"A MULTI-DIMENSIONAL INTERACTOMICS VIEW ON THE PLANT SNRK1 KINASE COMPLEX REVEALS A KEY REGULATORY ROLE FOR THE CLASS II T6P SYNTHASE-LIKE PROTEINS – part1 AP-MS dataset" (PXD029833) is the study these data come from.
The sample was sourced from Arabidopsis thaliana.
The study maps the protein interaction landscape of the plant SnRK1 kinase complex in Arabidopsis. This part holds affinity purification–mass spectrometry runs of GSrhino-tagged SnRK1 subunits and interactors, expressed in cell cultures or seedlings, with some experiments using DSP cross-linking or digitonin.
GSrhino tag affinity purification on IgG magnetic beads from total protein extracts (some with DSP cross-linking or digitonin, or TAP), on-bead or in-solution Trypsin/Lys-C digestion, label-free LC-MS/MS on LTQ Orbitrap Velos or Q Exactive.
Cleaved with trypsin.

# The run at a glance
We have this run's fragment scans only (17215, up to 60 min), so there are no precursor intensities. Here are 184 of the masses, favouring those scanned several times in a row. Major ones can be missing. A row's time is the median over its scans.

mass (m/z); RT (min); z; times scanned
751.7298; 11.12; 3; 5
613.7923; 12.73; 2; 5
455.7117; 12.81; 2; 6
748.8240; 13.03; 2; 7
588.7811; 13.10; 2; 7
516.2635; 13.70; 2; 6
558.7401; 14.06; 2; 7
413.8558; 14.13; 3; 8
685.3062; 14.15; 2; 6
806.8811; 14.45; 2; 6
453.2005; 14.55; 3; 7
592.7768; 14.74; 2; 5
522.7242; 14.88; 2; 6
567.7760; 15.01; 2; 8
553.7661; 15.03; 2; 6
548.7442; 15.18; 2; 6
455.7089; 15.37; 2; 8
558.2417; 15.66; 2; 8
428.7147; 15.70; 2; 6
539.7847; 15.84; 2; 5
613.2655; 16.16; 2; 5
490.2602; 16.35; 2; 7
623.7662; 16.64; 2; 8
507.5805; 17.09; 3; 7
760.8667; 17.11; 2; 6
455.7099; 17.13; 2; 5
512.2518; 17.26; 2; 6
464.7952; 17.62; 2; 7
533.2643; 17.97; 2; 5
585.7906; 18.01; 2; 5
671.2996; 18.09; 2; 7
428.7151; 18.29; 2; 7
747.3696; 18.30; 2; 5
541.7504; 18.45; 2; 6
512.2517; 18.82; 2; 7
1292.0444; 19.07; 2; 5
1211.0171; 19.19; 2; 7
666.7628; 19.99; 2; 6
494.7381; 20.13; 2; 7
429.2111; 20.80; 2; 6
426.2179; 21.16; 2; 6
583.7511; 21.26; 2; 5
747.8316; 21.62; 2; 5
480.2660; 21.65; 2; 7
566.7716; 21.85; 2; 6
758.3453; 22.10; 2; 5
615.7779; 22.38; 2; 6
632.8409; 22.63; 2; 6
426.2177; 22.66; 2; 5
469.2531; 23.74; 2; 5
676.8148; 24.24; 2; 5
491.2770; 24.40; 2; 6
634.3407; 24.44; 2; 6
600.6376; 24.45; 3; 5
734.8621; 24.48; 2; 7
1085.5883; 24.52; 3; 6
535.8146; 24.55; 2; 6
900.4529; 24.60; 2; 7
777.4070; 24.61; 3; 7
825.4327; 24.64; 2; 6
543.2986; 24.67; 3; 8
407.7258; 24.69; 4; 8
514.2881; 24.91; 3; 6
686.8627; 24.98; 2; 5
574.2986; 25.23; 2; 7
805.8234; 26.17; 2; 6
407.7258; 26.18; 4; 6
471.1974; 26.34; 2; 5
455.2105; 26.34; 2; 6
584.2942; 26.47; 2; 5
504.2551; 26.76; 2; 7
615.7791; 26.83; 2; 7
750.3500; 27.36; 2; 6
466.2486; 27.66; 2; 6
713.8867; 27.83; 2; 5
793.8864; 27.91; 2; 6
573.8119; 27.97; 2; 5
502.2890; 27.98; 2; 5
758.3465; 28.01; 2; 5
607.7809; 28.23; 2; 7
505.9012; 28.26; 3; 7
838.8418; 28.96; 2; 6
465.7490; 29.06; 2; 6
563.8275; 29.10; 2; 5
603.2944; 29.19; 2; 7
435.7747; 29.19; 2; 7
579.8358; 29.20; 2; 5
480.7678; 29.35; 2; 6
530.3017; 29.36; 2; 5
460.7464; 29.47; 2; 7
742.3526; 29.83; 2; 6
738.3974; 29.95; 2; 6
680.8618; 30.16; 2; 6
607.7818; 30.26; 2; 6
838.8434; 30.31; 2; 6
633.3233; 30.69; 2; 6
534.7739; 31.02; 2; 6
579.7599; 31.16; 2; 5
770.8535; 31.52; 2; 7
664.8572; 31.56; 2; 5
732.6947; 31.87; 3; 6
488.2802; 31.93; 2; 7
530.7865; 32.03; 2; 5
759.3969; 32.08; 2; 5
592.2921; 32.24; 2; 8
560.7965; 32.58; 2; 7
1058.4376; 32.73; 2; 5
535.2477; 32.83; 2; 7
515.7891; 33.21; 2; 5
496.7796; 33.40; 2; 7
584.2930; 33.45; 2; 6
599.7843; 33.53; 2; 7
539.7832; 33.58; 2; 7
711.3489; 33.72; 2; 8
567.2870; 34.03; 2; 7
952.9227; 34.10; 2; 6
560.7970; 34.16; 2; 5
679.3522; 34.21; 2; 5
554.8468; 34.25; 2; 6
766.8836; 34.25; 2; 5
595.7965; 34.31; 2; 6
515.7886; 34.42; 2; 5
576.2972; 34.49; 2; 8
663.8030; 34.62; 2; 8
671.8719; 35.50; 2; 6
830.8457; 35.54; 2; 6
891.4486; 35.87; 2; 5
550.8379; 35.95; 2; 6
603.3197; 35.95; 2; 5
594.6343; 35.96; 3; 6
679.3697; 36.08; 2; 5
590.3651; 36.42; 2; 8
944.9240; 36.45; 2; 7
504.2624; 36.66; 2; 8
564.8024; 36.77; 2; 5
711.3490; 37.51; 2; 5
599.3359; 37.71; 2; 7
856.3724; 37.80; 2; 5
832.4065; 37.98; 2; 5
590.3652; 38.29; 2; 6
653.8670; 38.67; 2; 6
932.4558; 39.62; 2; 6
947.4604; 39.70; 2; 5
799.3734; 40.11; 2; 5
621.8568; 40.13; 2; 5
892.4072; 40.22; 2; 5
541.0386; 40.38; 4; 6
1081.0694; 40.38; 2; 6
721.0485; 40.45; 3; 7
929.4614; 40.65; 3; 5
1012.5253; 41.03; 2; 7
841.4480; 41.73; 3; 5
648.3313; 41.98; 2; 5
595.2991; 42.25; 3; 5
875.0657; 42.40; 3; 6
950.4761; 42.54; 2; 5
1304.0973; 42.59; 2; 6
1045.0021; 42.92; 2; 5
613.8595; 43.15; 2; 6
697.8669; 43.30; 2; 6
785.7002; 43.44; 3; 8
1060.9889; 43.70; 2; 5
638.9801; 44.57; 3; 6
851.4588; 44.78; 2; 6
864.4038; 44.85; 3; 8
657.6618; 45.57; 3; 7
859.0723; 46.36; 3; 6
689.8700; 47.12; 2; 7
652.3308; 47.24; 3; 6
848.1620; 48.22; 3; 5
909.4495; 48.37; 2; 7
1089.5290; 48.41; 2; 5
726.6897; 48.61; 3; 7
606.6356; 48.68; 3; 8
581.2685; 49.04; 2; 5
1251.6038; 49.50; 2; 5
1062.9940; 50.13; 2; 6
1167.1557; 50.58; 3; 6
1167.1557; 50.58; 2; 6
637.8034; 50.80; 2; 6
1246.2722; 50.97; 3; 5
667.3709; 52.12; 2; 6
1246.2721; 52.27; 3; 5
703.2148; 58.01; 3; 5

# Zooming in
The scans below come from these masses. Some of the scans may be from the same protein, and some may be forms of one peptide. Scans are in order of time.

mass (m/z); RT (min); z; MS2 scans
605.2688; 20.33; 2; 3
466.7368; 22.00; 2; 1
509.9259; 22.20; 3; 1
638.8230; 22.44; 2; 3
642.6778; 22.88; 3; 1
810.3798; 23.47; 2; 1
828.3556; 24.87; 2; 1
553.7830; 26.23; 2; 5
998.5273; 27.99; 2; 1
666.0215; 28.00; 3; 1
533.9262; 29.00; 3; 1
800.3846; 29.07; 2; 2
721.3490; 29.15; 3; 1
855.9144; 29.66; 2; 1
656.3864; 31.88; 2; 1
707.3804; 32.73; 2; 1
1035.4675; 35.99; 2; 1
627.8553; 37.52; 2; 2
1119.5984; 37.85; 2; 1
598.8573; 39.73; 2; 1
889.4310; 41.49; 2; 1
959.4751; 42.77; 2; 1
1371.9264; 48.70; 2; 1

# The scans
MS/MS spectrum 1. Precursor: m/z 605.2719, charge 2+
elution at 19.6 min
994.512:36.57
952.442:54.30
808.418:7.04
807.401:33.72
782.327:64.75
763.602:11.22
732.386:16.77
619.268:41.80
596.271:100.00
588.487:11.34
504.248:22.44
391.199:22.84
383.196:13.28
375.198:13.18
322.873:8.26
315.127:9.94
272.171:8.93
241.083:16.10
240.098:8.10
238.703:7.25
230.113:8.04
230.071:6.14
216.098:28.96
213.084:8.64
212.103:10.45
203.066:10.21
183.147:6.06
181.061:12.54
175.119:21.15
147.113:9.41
Peaks accounted for:
596.271 → parent-18^2
782.327 → y6
952.442 → y8
619.268 → y5
504.248 → y4
175.119 → y1
241.083 → b2-17
375.198 → y3
315.127 → b3
240.098 → b2-18
230.113 → a2
Peptide candidates:
#1 QEGLYDEAER | confident, 99%
From: Probable E3 ubiquitin-protein ligase ARI5 (ARI5, Q8L829)

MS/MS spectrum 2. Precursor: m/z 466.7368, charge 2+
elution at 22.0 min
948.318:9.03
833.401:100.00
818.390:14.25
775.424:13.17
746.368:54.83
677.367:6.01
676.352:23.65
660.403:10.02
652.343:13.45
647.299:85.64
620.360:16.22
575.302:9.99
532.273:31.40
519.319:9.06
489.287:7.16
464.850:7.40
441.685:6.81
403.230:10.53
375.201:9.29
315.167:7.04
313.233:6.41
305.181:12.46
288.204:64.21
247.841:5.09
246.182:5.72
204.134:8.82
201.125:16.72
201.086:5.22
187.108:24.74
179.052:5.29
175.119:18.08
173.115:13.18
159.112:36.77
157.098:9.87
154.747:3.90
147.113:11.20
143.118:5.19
Peaks accounted for:
833.401 → y7
647.299 → y5
288.204 → y2
746.368 → y6
159.112 → a2
532.273 → y4
187.108 → b2
175.119 → y1
403.230 → y3
Peptide candidates:
#1 VSVDEDLR | confident, 99%
From: RNA cytidine acetyltransferase 1 (At1g10490, Q9XIK4)

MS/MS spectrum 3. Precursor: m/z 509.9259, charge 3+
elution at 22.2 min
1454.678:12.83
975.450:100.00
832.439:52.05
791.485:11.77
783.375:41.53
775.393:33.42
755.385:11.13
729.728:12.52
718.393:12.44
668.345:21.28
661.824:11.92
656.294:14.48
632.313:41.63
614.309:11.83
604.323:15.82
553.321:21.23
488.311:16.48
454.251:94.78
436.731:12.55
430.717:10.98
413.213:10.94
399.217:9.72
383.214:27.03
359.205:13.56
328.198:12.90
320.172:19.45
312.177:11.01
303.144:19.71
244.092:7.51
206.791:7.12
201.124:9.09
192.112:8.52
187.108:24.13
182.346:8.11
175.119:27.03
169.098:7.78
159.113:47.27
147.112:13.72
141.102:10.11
Peaks accounted for:
975.450 → b8
454.251 → y4
632.313 → b5
783.375 → y7
175.119 → y1
383.214 → y3
668.345 → y6
553.321 → y5
303.144 → b2-17
320.172 → b2
604.323 → a5
614.309 → b5-18
312.177 → y2
430.717 → b7^2
399.217 → b3-18
201.124 → internal-SL
192.112 → y3^2
Peptide candidates:
#1 YRPQSLDDVAAHR | confident, 99%
From: Replication factor C subunit 5 (RFC5, Q9CAQ8)

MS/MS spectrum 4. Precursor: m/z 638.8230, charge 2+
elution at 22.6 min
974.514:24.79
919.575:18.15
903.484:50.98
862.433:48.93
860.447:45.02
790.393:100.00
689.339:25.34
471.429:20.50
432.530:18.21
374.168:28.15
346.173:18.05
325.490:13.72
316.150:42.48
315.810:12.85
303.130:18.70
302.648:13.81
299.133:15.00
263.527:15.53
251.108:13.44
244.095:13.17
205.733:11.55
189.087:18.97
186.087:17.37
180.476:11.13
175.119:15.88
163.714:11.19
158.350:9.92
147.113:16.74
Peaks accounted for:
790.393 → y7
903.484 → y8
316.150 → y3-17
374.168 → b4
689.339 → y6
974.514 → y9
189.087 → b2
303.130 → b3
346.173 → a4
186.087 → internal-NA
147.113 → y1
244.095 → internal-NE
Peptide candidates:
#1 TSNAITLNEADK | confident, 99%
From: Protein CROWDED NUCLEI 3 (CRWN3, Q9CA42)

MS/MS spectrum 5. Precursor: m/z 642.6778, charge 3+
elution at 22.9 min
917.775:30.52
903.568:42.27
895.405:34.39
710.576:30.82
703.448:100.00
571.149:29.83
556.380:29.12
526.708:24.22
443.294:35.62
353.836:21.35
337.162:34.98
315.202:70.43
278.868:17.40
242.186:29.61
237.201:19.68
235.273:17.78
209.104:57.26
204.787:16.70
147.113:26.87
Peaks accounted for:
703.448 → y6
315.202 → y3
209.104 → b2
903.568 → y8
443.294 → y4
337.162 → b3
895.405 → b8
242.186 → internal-LK
556.380 → y5
147.113 → y1
Peptide candidates:
#1 AHQNQTTNQTVFLKPAK | confident, 99%
From: Nitrate reductase [NADH] 2 (NIA2, P11035)

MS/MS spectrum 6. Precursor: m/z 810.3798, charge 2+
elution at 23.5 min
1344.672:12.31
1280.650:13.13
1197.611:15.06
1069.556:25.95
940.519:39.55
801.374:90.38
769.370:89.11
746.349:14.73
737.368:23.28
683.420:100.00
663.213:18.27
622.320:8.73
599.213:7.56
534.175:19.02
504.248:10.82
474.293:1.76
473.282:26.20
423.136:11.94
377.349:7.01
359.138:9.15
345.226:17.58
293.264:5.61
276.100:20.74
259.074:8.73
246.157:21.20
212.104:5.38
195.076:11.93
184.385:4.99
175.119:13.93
Peaks accounted for:
683.420 → y6
801.374 → parent-18^2
940.519 → y8
473.282 → y4
1069.556 → y9
246.157 → y2
276.100 → b2
534.175 → b4-17
663.213 → b5-17
345.226 → y3
1197.611 → y10
746.349 → y12^2
175.119 → y1
1280.650 → y11-64
1344.672 → y11
423.136 → b3
359.138 → b3-64
259.074 → b2-17
212.104 → b2-64
Peptide candidates:
#1 QM[Oxidation]M[Oxidation]QEEQPLQVAR | confident, 99%
From: 26S proteasome regulatory subunit 7 homolog A (RPT1A, Q9SSB5)

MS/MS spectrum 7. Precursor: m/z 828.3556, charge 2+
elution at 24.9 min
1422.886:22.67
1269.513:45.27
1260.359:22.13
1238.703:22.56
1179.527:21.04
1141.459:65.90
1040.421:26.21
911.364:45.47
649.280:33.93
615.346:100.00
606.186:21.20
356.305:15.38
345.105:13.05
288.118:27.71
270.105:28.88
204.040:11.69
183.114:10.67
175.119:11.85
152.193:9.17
Peaks accounted for:
1141.459 → y9
911.364 → y7
1269.513 → y10
649.280 → y5
270.105 → b3-18
288.118 → b3
1040.421 → y8
175.119 → y1
Peptide candidates:
#1 GTEVQTEFDSEEER | confident, 99%
From: Pre-mRNA-splicing factor ATP-dependent RNA helicase DEAH7 (CUV, F4K2E9)

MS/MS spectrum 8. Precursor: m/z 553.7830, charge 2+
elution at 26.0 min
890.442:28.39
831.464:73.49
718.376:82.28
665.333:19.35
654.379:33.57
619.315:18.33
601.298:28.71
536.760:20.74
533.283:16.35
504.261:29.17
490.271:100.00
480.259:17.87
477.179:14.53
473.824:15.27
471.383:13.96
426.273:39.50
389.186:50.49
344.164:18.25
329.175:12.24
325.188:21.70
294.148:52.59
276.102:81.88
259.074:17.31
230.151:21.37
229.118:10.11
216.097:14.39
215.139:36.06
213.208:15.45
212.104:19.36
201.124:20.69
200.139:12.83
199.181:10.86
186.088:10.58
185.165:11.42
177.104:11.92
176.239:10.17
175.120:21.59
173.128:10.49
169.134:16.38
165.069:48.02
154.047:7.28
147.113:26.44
Peaks accounted for: nothing assigned
Peptide candidates: unknown

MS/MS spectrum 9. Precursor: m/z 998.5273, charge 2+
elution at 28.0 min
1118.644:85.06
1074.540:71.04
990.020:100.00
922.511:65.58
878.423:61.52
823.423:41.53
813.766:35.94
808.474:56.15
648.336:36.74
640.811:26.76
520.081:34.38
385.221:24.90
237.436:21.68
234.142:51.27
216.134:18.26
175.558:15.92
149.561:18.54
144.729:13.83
Peaks accounted for:
990.020 → parent-17^2
1118.644 → b10
1074.540 → y11
922.511 → b8
878.423 → y9
808.474 → b7
234.142 → y2
823.423 → b16-18^2
648.336 → y7
385.221 → b3
216.134 → y2-18
Peptide candidates:
#1 VERPQVVNPVTENGGSVSK | probable, 90%
From: Protein CLMP1 (CLMP1, O48802)

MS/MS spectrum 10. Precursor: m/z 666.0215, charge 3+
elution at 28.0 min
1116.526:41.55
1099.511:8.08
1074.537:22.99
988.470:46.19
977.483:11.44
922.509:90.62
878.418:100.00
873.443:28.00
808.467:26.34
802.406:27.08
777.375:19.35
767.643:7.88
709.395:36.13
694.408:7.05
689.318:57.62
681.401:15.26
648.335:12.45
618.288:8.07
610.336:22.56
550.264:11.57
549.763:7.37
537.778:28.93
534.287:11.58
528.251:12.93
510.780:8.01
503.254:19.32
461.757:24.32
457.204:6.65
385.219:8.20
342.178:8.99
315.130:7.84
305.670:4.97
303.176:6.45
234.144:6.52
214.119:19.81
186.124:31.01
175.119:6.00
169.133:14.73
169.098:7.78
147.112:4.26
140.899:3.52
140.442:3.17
Same neutral mass as scan 9, in a different charge state and at about the same time. Shared peaks include scan 9's b3, b7, b8, y2, y7, y9 and y11.
Peaks accounted for:
878.418 → y9
922.509 → b8
709.395 → b6
537.778 → y11^2
873.443 → b17-17^2
808.467 → b7
461.757 → b8^2
1074.537 → y11
610.336 → b5
777.375 → y8
681.401 → a6
648.335 → y7
534.287 → y6
977.483 → y10
385.219 → b3
234.144 → y2
305.670 → b5^2
147.112 → y1
Peptide candidates:
#1 VERPQVVNPVTENGGSVSK | confident, 99%
From: Protein CLMP1 (CLMP1, O48802)
Probably mixed in: NVQDAIADAEQR, 2+, precursor 665.32. Ions: y1 175.119, b2 214.119, y2 303.176, b3 342.178, b4 457.204, y4 503.254, y6 689.318, y7 802.406, y9 988.470, y10 1116.526

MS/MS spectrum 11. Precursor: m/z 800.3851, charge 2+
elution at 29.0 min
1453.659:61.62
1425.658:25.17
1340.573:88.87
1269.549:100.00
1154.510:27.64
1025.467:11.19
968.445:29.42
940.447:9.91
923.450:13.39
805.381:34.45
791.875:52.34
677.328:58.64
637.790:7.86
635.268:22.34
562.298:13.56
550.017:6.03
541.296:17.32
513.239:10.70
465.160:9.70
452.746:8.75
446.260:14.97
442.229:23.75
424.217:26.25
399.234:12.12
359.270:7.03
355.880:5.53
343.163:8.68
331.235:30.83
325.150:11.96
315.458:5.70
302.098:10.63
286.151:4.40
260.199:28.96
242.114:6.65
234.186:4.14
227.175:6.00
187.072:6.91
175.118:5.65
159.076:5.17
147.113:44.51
Peaks accounted for:
1269.549 → b10
1340.573 → b11
1453.659 → b12
677.328 → b5
791.875 → parent-17^2
147.113 → y1
805.381 → b6
331.235 → y3
968.445 → b7
260.199 → y2
1154.510 → b9
1425.658 → y12-18
635.268 → b10^2
446.260 → y4
562.298 → b4
923.450 → y8
399.234 → b3
1025.467 → b8
513.239 → b8^2
302.098 → internal-GED
940.447 → a7
465.160 → internal-YGED
187.072 → internal-GE
159.076 → internal-GE-28
286.151 → b2
Peptide candidates:
#1 REIYDQYGEDALK | confident, 99%
From: Chaperone protein dnaJ 3 (ATJ3, Q94AW8) (or a close relative)

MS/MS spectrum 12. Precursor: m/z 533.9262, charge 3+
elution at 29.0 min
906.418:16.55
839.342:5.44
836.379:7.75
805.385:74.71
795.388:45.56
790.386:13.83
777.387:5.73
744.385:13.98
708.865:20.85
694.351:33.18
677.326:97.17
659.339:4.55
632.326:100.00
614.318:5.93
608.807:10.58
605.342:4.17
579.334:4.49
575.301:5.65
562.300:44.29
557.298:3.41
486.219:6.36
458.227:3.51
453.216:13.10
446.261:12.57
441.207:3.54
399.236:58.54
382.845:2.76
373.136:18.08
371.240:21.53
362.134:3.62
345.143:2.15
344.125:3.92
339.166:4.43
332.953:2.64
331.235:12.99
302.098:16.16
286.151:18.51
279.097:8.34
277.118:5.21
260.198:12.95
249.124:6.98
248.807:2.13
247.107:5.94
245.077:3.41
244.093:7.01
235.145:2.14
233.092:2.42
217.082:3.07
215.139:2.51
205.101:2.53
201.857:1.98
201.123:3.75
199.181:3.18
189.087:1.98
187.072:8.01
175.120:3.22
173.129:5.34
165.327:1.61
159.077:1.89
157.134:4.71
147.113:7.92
The same neutral mass as scan 11, in a different charge state and at about the same time. Shared peaks include that scan's b3, b4, b5, b6, y1, y2, y3 and y4.
Peaks accounted for:
632.326 → y6
677.326 → b5
805.385 → b6
399.236 → b3
795.388 → y7
562.300 → b4
371.240 → a3
286.151 → b2
373.136 → internal-GEDA
906.418 → y8-17
302.098 → internal-GED
331.235 → y3
260.198 → y2
446.261 → y4
279.097 → internal-YD
187.072 → internal-GE
147.113 → y1
244.093 → internal-DQ
614.318 → y6-18
777.387 → a6
575.301 → y5
339.166 → b5^2
557.298 → y5-18
245.077 → internal-ED
217.082 → internal-ED-28
159.077 → internal-GE-28
Peptide candidates:
#1 REIYDQYGEDALK | confident, 99%
From: Chaperone protein dnaJ 3 (ATJ3, Q94AW8) (or a close relative)

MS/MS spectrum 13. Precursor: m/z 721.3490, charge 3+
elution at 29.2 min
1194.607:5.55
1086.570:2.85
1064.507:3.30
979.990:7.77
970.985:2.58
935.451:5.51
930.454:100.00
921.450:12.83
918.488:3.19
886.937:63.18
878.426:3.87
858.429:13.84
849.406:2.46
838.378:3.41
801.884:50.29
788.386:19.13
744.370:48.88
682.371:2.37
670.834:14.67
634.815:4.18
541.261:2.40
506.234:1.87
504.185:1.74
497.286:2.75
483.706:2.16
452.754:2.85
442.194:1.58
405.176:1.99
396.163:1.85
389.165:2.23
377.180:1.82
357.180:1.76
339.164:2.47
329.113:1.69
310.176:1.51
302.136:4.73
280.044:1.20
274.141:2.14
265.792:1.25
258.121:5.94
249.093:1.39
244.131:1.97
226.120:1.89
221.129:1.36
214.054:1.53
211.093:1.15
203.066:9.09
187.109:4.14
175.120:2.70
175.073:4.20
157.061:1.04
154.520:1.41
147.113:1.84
Peaks accounted for:
930.454 → y17^2
886.937 → y16^2
801.884 → y14^2
744.370 → y13^2
670.834 → y12^2
858.429 → y15^2
921.450 → y17-18^2
203.066 → b2
979.990 → y18^2
302.136 → b3
175.073 → a2
187.109 → internal-VS
878.426 → y16-17^2
175.120 → y1
970.985 → y18-18^2
541.261 → b6-18
682.371 → y6
389.165 → b4
274.141 → a3
244.131 → internal-VSG
226.120 → internal-VSG-18
Peptide candidates:
#1 SDVSGLDFGTENTRPVHSSR as its M+1 isotope | probable, 90%
From: Pre-mRNA-splicing factor ATP-dependent RNA helicase DEAH7 (CUV, F4K2E9)

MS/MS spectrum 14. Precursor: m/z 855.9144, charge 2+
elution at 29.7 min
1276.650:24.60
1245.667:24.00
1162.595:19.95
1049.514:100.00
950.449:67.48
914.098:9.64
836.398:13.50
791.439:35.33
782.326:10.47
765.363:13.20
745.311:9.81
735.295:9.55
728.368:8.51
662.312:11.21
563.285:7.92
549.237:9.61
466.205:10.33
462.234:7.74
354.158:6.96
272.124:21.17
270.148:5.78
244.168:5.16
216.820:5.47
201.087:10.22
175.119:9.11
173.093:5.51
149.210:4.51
Peaks accounted for:
1049.514 → y9
950.449 → y8
1276.650 → y11
272.124 → b3
1162.595 → y10
836.398 → y7
765.363 → y6
662.312 → b6
201.087 → b2
549.237 → b5
175.119 → y1
462.234 → internal-AYNI
173.093 → a2
Peptide candidates:
#1 AEAYNIVNANNQYAR | confident, 99%
From: DNA-directed RNA polymerase I subunit 1 (NRPA1, Q9SVY0)

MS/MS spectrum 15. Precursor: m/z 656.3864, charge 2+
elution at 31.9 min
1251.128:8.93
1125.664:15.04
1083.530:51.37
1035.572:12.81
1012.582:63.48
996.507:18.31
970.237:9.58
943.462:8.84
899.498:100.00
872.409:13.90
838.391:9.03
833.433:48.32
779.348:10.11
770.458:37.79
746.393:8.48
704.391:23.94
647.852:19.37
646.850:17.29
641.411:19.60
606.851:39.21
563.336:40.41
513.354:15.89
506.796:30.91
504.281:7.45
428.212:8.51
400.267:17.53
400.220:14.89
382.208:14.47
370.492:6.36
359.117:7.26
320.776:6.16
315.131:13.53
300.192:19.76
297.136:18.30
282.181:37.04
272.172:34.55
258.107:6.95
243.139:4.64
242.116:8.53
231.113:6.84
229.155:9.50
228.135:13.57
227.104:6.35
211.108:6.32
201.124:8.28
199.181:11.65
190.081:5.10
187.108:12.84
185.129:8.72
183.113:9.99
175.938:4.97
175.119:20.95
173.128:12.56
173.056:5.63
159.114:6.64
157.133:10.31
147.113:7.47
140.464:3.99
Peaks accounted for:
899.498 → y7
1012.582 → y8
563.336 → y9^2
606.851 → y10^2
770.458 → y6
282.181 → b3-18
272.172 → y2
506.796 → y8^2
175.119 → y1
300.192 → b3
641.411 → y5
400.267 → y3
513.354 → y4
1125.664 → y9
187.108 → b2
173.128 → internal-SL-28
183.113 → internal-SL-18
201.124 → internal-SL
258.107 → internal-EQ
159.114 → a2
Peptide candidates:
#1 VSLLEEQIKPR | confident, 99%
From: RNA cytidine acetyltransferase 1 (At1g10490, Q9XIK4)
Probably mixed in: LNSYESLELSR, 2+, precursor 655.83. Ions: b2 228.135, y4 504.281, y6 704.391, y7 833.433, y8 996.507, y9 1083.530

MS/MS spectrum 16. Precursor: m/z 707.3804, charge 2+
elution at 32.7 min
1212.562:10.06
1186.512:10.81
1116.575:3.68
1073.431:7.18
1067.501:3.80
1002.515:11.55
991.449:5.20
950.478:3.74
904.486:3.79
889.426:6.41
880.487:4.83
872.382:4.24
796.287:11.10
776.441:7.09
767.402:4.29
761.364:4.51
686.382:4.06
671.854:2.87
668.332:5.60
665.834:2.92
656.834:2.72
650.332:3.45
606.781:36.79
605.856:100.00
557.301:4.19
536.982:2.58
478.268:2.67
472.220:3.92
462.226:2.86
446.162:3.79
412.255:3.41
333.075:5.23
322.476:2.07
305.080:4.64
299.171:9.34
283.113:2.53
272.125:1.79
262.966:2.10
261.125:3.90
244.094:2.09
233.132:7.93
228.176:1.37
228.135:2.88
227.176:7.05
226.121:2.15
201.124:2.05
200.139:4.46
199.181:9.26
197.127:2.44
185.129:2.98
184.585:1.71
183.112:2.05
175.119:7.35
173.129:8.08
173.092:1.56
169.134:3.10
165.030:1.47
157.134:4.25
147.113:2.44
Peaks accounted for:
1002.515 → y9
299.171 → b3
889.426 → y8
761.364 → y7
157.134 → a2
872.382 → y8-17
412.255 → b4
185.129 → b2
671.854 → y12^2
147.113 → y1
Peptide candidates:
#1 ALNILQSTHMASK | probable, 90%
From: Replication factor C subunit 5 (RFC5, Q9CAQ8)

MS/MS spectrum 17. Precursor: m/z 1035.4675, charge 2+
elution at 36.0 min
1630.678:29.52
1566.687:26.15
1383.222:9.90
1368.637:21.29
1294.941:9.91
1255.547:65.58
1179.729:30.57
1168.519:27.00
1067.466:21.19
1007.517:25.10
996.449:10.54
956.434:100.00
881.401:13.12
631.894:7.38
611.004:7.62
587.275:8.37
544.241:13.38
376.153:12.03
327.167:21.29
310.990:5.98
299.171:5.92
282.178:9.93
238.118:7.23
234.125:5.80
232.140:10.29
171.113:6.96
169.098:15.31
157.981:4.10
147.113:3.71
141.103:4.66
Peaks accounted for:
956.434 → y17^2
1255.547 → y11
1630.678 → y14
1168.519 → y10
1566.687 → y14-64
327.167 → b4
1368.637 → y12
1067.466 → y9
169.098 → internal-PA
544.241 → internal-PALM[Oxidation]D
881.401 → y7
376.153 → internal-LM[Oxidation]D
232.140 → y2
587.275 → b6
238.118 → b3-18
299.171 → a4
141.103 → internal-PA-28
Peptide candidates:
#1 ASPALM[Oxidation]DLSTADEEDLYGR | confident, 99%
From: 26S proteasome regulatory subunit 6B homolog (RPT3, Q9SEI4)

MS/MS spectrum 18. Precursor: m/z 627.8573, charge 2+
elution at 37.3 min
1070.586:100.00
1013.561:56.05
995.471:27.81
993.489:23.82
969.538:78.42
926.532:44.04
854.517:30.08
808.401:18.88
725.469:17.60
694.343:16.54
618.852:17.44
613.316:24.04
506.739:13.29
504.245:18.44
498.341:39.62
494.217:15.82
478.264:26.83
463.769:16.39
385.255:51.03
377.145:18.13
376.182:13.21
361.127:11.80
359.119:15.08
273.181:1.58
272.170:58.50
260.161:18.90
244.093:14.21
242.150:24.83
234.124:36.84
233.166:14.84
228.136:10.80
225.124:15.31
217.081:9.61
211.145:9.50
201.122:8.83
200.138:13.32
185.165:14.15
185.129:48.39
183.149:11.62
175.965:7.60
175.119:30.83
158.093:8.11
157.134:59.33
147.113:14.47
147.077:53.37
Peaks accounted for:
1070.586 → y9
969.538 → y8
157.134 → a2
272.170 → y2
385.255 → y3
185.129 → b2
498.341 → y4
175.119 → y1
854.517 → y7
725.469 → y6
618.852 → parent-18^2
359.119 → internal-DEN
244.093 → internal-EN
200.138 → internal-NL-28
183.149 → internal-LP-28
228.136 → internal-NL
217.081 → internal-TD
211.145 → internal-LP
158.093 → y1-17
Peptide candidates:
#1 ALTDENLILPR | confident, 99%
From: Pre-mRNA-splicing factor 18 (AT9943_LOCUS193, A0A7G2DN75)

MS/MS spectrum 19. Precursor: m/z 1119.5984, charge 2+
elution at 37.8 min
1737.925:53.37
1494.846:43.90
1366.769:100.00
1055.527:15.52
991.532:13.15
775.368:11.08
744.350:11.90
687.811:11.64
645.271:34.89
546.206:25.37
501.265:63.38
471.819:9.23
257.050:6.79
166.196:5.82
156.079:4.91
Peaks accounted for:
1366.769 → y12
501.265 → y4
1737.925 → b16
1494.846 → y13
645.271 → b6
546.206 → b5
744.350 → b7
Peptide candidates:
#1 TDEEAVVKPVLTVNIEPEQK | probable, 90%
From: Uncharacterized protein F17J6.9 (F17J6.9, Q9C6Q0)

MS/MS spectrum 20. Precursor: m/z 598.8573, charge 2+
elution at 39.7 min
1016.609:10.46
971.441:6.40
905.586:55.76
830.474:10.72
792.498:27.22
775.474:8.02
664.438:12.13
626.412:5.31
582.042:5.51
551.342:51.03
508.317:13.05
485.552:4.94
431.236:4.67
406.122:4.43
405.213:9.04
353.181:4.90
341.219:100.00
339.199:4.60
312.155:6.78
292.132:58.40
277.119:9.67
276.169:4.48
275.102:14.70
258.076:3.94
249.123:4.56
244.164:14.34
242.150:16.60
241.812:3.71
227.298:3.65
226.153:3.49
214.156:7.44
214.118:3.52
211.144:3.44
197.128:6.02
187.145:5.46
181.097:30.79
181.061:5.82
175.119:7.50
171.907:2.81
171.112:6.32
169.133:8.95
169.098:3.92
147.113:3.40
Peaks accounted for:
341.219 → y3
292.132 → b2
905.586 → y8
792.498 → y7
242.150 → internal-QI
275.102 → b2-17
244.164 → y2
664.438 → y6
1016.609 → y9-17
405.213 → b3
775.474 → y7-17
214.156 → internal-QI-28
226.153 → y2-18
211.144 → internal-IP
147.113 → y1
Peptide candidates:
#1 YQIQIPLPPK | confident, 99%
From: 26S proteasome regulatory subunit 7 homolog A (RPT1A, Q9SSB5) (or a close relative)

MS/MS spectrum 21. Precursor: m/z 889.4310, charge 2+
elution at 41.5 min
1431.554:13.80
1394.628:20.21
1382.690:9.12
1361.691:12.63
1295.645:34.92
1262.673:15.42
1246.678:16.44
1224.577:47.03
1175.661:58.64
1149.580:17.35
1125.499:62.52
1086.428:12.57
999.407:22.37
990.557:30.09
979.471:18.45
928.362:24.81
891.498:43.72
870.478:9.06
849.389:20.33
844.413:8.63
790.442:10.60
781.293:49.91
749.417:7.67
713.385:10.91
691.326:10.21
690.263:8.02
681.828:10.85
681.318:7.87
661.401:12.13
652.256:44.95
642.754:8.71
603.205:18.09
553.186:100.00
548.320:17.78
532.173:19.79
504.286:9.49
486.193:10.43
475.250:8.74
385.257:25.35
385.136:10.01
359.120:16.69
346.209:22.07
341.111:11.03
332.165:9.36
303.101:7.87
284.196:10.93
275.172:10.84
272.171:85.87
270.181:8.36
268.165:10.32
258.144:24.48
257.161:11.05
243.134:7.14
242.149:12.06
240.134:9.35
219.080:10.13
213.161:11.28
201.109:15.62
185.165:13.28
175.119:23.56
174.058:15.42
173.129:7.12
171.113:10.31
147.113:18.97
Peaks accounted for:
272.171 → y2
1175.661 → y10
891.498 → y7
990.557 → y8
385.257 → y3
175.119 → y1
532.173 → b4
603.205 → b5
548.320 → y4
359.120 → internal-END
1246.678 → y11
174.058 → b1
1361.691 → y12
661.401 → y5
341.111 → internal-END-18
790.442 → y6
303.101 → b2
Peptide candidates:
#1 [Acetyl]-MENDAGQVTELYIPR | confident, 99%
From: Small ribosomal subunit protein eS21z (RPS21B, Q9M337)

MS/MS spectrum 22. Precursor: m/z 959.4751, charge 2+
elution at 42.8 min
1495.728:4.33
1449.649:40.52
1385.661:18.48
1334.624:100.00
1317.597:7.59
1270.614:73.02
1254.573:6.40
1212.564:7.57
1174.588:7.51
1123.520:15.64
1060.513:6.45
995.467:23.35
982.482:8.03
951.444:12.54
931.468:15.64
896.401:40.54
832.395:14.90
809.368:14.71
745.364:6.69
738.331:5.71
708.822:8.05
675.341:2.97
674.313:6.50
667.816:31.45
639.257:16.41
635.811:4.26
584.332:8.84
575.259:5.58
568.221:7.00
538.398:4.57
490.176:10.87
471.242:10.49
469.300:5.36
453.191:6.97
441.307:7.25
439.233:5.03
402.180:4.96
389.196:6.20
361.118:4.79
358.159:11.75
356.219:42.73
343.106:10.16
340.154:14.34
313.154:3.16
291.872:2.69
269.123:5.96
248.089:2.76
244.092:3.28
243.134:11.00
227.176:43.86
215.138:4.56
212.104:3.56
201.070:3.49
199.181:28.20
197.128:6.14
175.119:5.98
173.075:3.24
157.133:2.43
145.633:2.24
Peaks accounted for:
1334.624 → y13
227.176 → b2
356.219 → b3
896.401 → y8
1449.649 → y14
667.816 → y13^2
199.181 → a2
995.467 → y9
639.257 → y5
931.468 → y9-64
1123.520 → y11
832.395 → y8-64
809.368 → y7
340.154 → internal-EID-18
358.159 → internal-EID
243.134 → internal-LE
471.242 → internal-LEID
584.332 → b5
1317.597 → y13-17
441.307 → a4
568.221 → y4
453.191 → y3
745.364 → y7-64
389.196 → y3-64
175.119 → y1
269.123 → internal-PNG
738.331 → y6
575.259 → y5-64
469.300 → b4
439.233 → internal-PNGAV
215.138 → internal-LE-28
635.811 → y13-64^2
212.104 → internal-PN
Peptide candidates:
#1 LLEIDPNGAVSAVADMM[Oxidation]R | possible, 50%
#2 LLEIDPNGAVSAVADM[Oxidation]MR | possible, 50%
From: Stearoyl-[acyl-carrier-protein] 9-desaturase 6, chloroplastic (S-ACP-DES6, Q84VY3)

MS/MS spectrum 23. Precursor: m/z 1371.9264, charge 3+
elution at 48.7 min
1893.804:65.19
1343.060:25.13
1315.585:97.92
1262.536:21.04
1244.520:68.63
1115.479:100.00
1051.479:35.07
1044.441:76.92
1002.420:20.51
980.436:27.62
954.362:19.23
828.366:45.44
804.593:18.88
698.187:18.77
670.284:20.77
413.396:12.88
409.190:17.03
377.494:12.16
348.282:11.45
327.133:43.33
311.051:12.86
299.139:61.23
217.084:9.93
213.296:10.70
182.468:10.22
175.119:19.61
Peaks accounted for: nothing assigned
Peptide candidates: not identified

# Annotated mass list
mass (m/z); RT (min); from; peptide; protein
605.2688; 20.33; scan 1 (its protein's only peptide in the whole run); QEGLYDEAER; ARI5 (rests on one peptide)
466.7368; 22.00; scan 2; VSVDEDLR; At1g10490
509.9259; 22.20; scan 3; YRPQSLDDVAAHR; RFC5
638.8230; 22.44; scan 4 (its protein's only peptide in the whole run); TSNAITLNEADK; CRWN3 (rests on one peptide)
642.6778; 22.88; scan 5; AHQNQTTNQTVFLKPAK; NIA2
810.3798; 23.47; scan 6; QM[Oxidation]M[Oxidation]QEEQPLQVAR; RPT1A
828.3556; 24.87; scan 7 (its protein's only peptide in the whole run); GTEVQTEFDSEEER; CUV (rests on one peptide)
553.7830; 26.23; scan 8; unknown; -
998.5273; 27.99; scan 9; VERPQVVNPVTENGGSVSK; CLMP1
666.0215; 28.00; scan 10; VERPQVVNPVTENGGSVSK; CLMP1
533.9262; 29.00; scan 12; REIYDQYGEDALK; ATJ3 (or a close relative)
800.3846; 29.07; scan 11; REIYDQYGEDALK; ATJ3 (or a close relative)
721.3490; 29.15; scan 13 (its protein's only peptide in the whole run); SDVSGLDFGTENTRPVHSSR as its M+1 isotope; CUV (rests on one peptide)
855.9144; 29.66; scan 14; AEAYNIVNANNQYAR; NRPA1
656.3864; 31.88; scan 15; VSLLEEQIKPR; At1g10490
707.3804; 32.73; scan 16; ALNILQSTHMASK; RFC5
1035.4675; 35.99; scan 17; ASPALM[Oxidation]DLSTADEEDLYGR; RPT3
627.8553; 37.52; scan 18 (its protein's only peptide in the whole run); ALTDENLILPR; Pre-mRNA-splicing factor 18 (A0A7G2DN75) (rests on one peptide)
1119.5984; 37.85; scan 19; TDEEAVVKPVLTVNIEPEQK; F17J6.9
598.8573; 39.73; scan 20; YQIQIPLPPK; RPT1A (or a close relative)
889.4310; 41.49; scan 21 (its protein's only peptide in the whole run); [Acetyl]-MENDAGQVTELYIPR; RPS21B (rests on one peptide)
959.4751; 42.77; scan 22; LLEIDPNGAVSAVADMM[Oxidation]R (site uncertain); S-ACP-DES6
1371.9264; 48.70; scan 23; unknown; -

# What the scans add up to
- Scans 2 and 15: 2 peptides of RNA cytidine acetyltransferase 1 (At1g10490, Q9XIK4). These scans cover residues 672-682 and 935-942 of its 1028 residues.
- Scans 3 and 16: 2 peptides of Replication factor C subunit 5 (RFC5, Q9CAQ8). These scans cover residues 45-57 and 236-248 of its 369 residues.
- Scans 6 and 20: 2 peptides of 26S proteasome regulatory subunit 7 homolog A (RPT1A, Q9SSB5). These scans cover residues 78-90 and 140-149 of its 426 residues. 1 of the peptides could also come from a close relative.
- Scans 7 and 13: 2 peptides of Pre-mRNA-splicing factor ATP-dependent RNA helicase DEAH7 (CUV, F4K2E9). These scans cover residues 78-97 and 413-426 of its 1255 residues.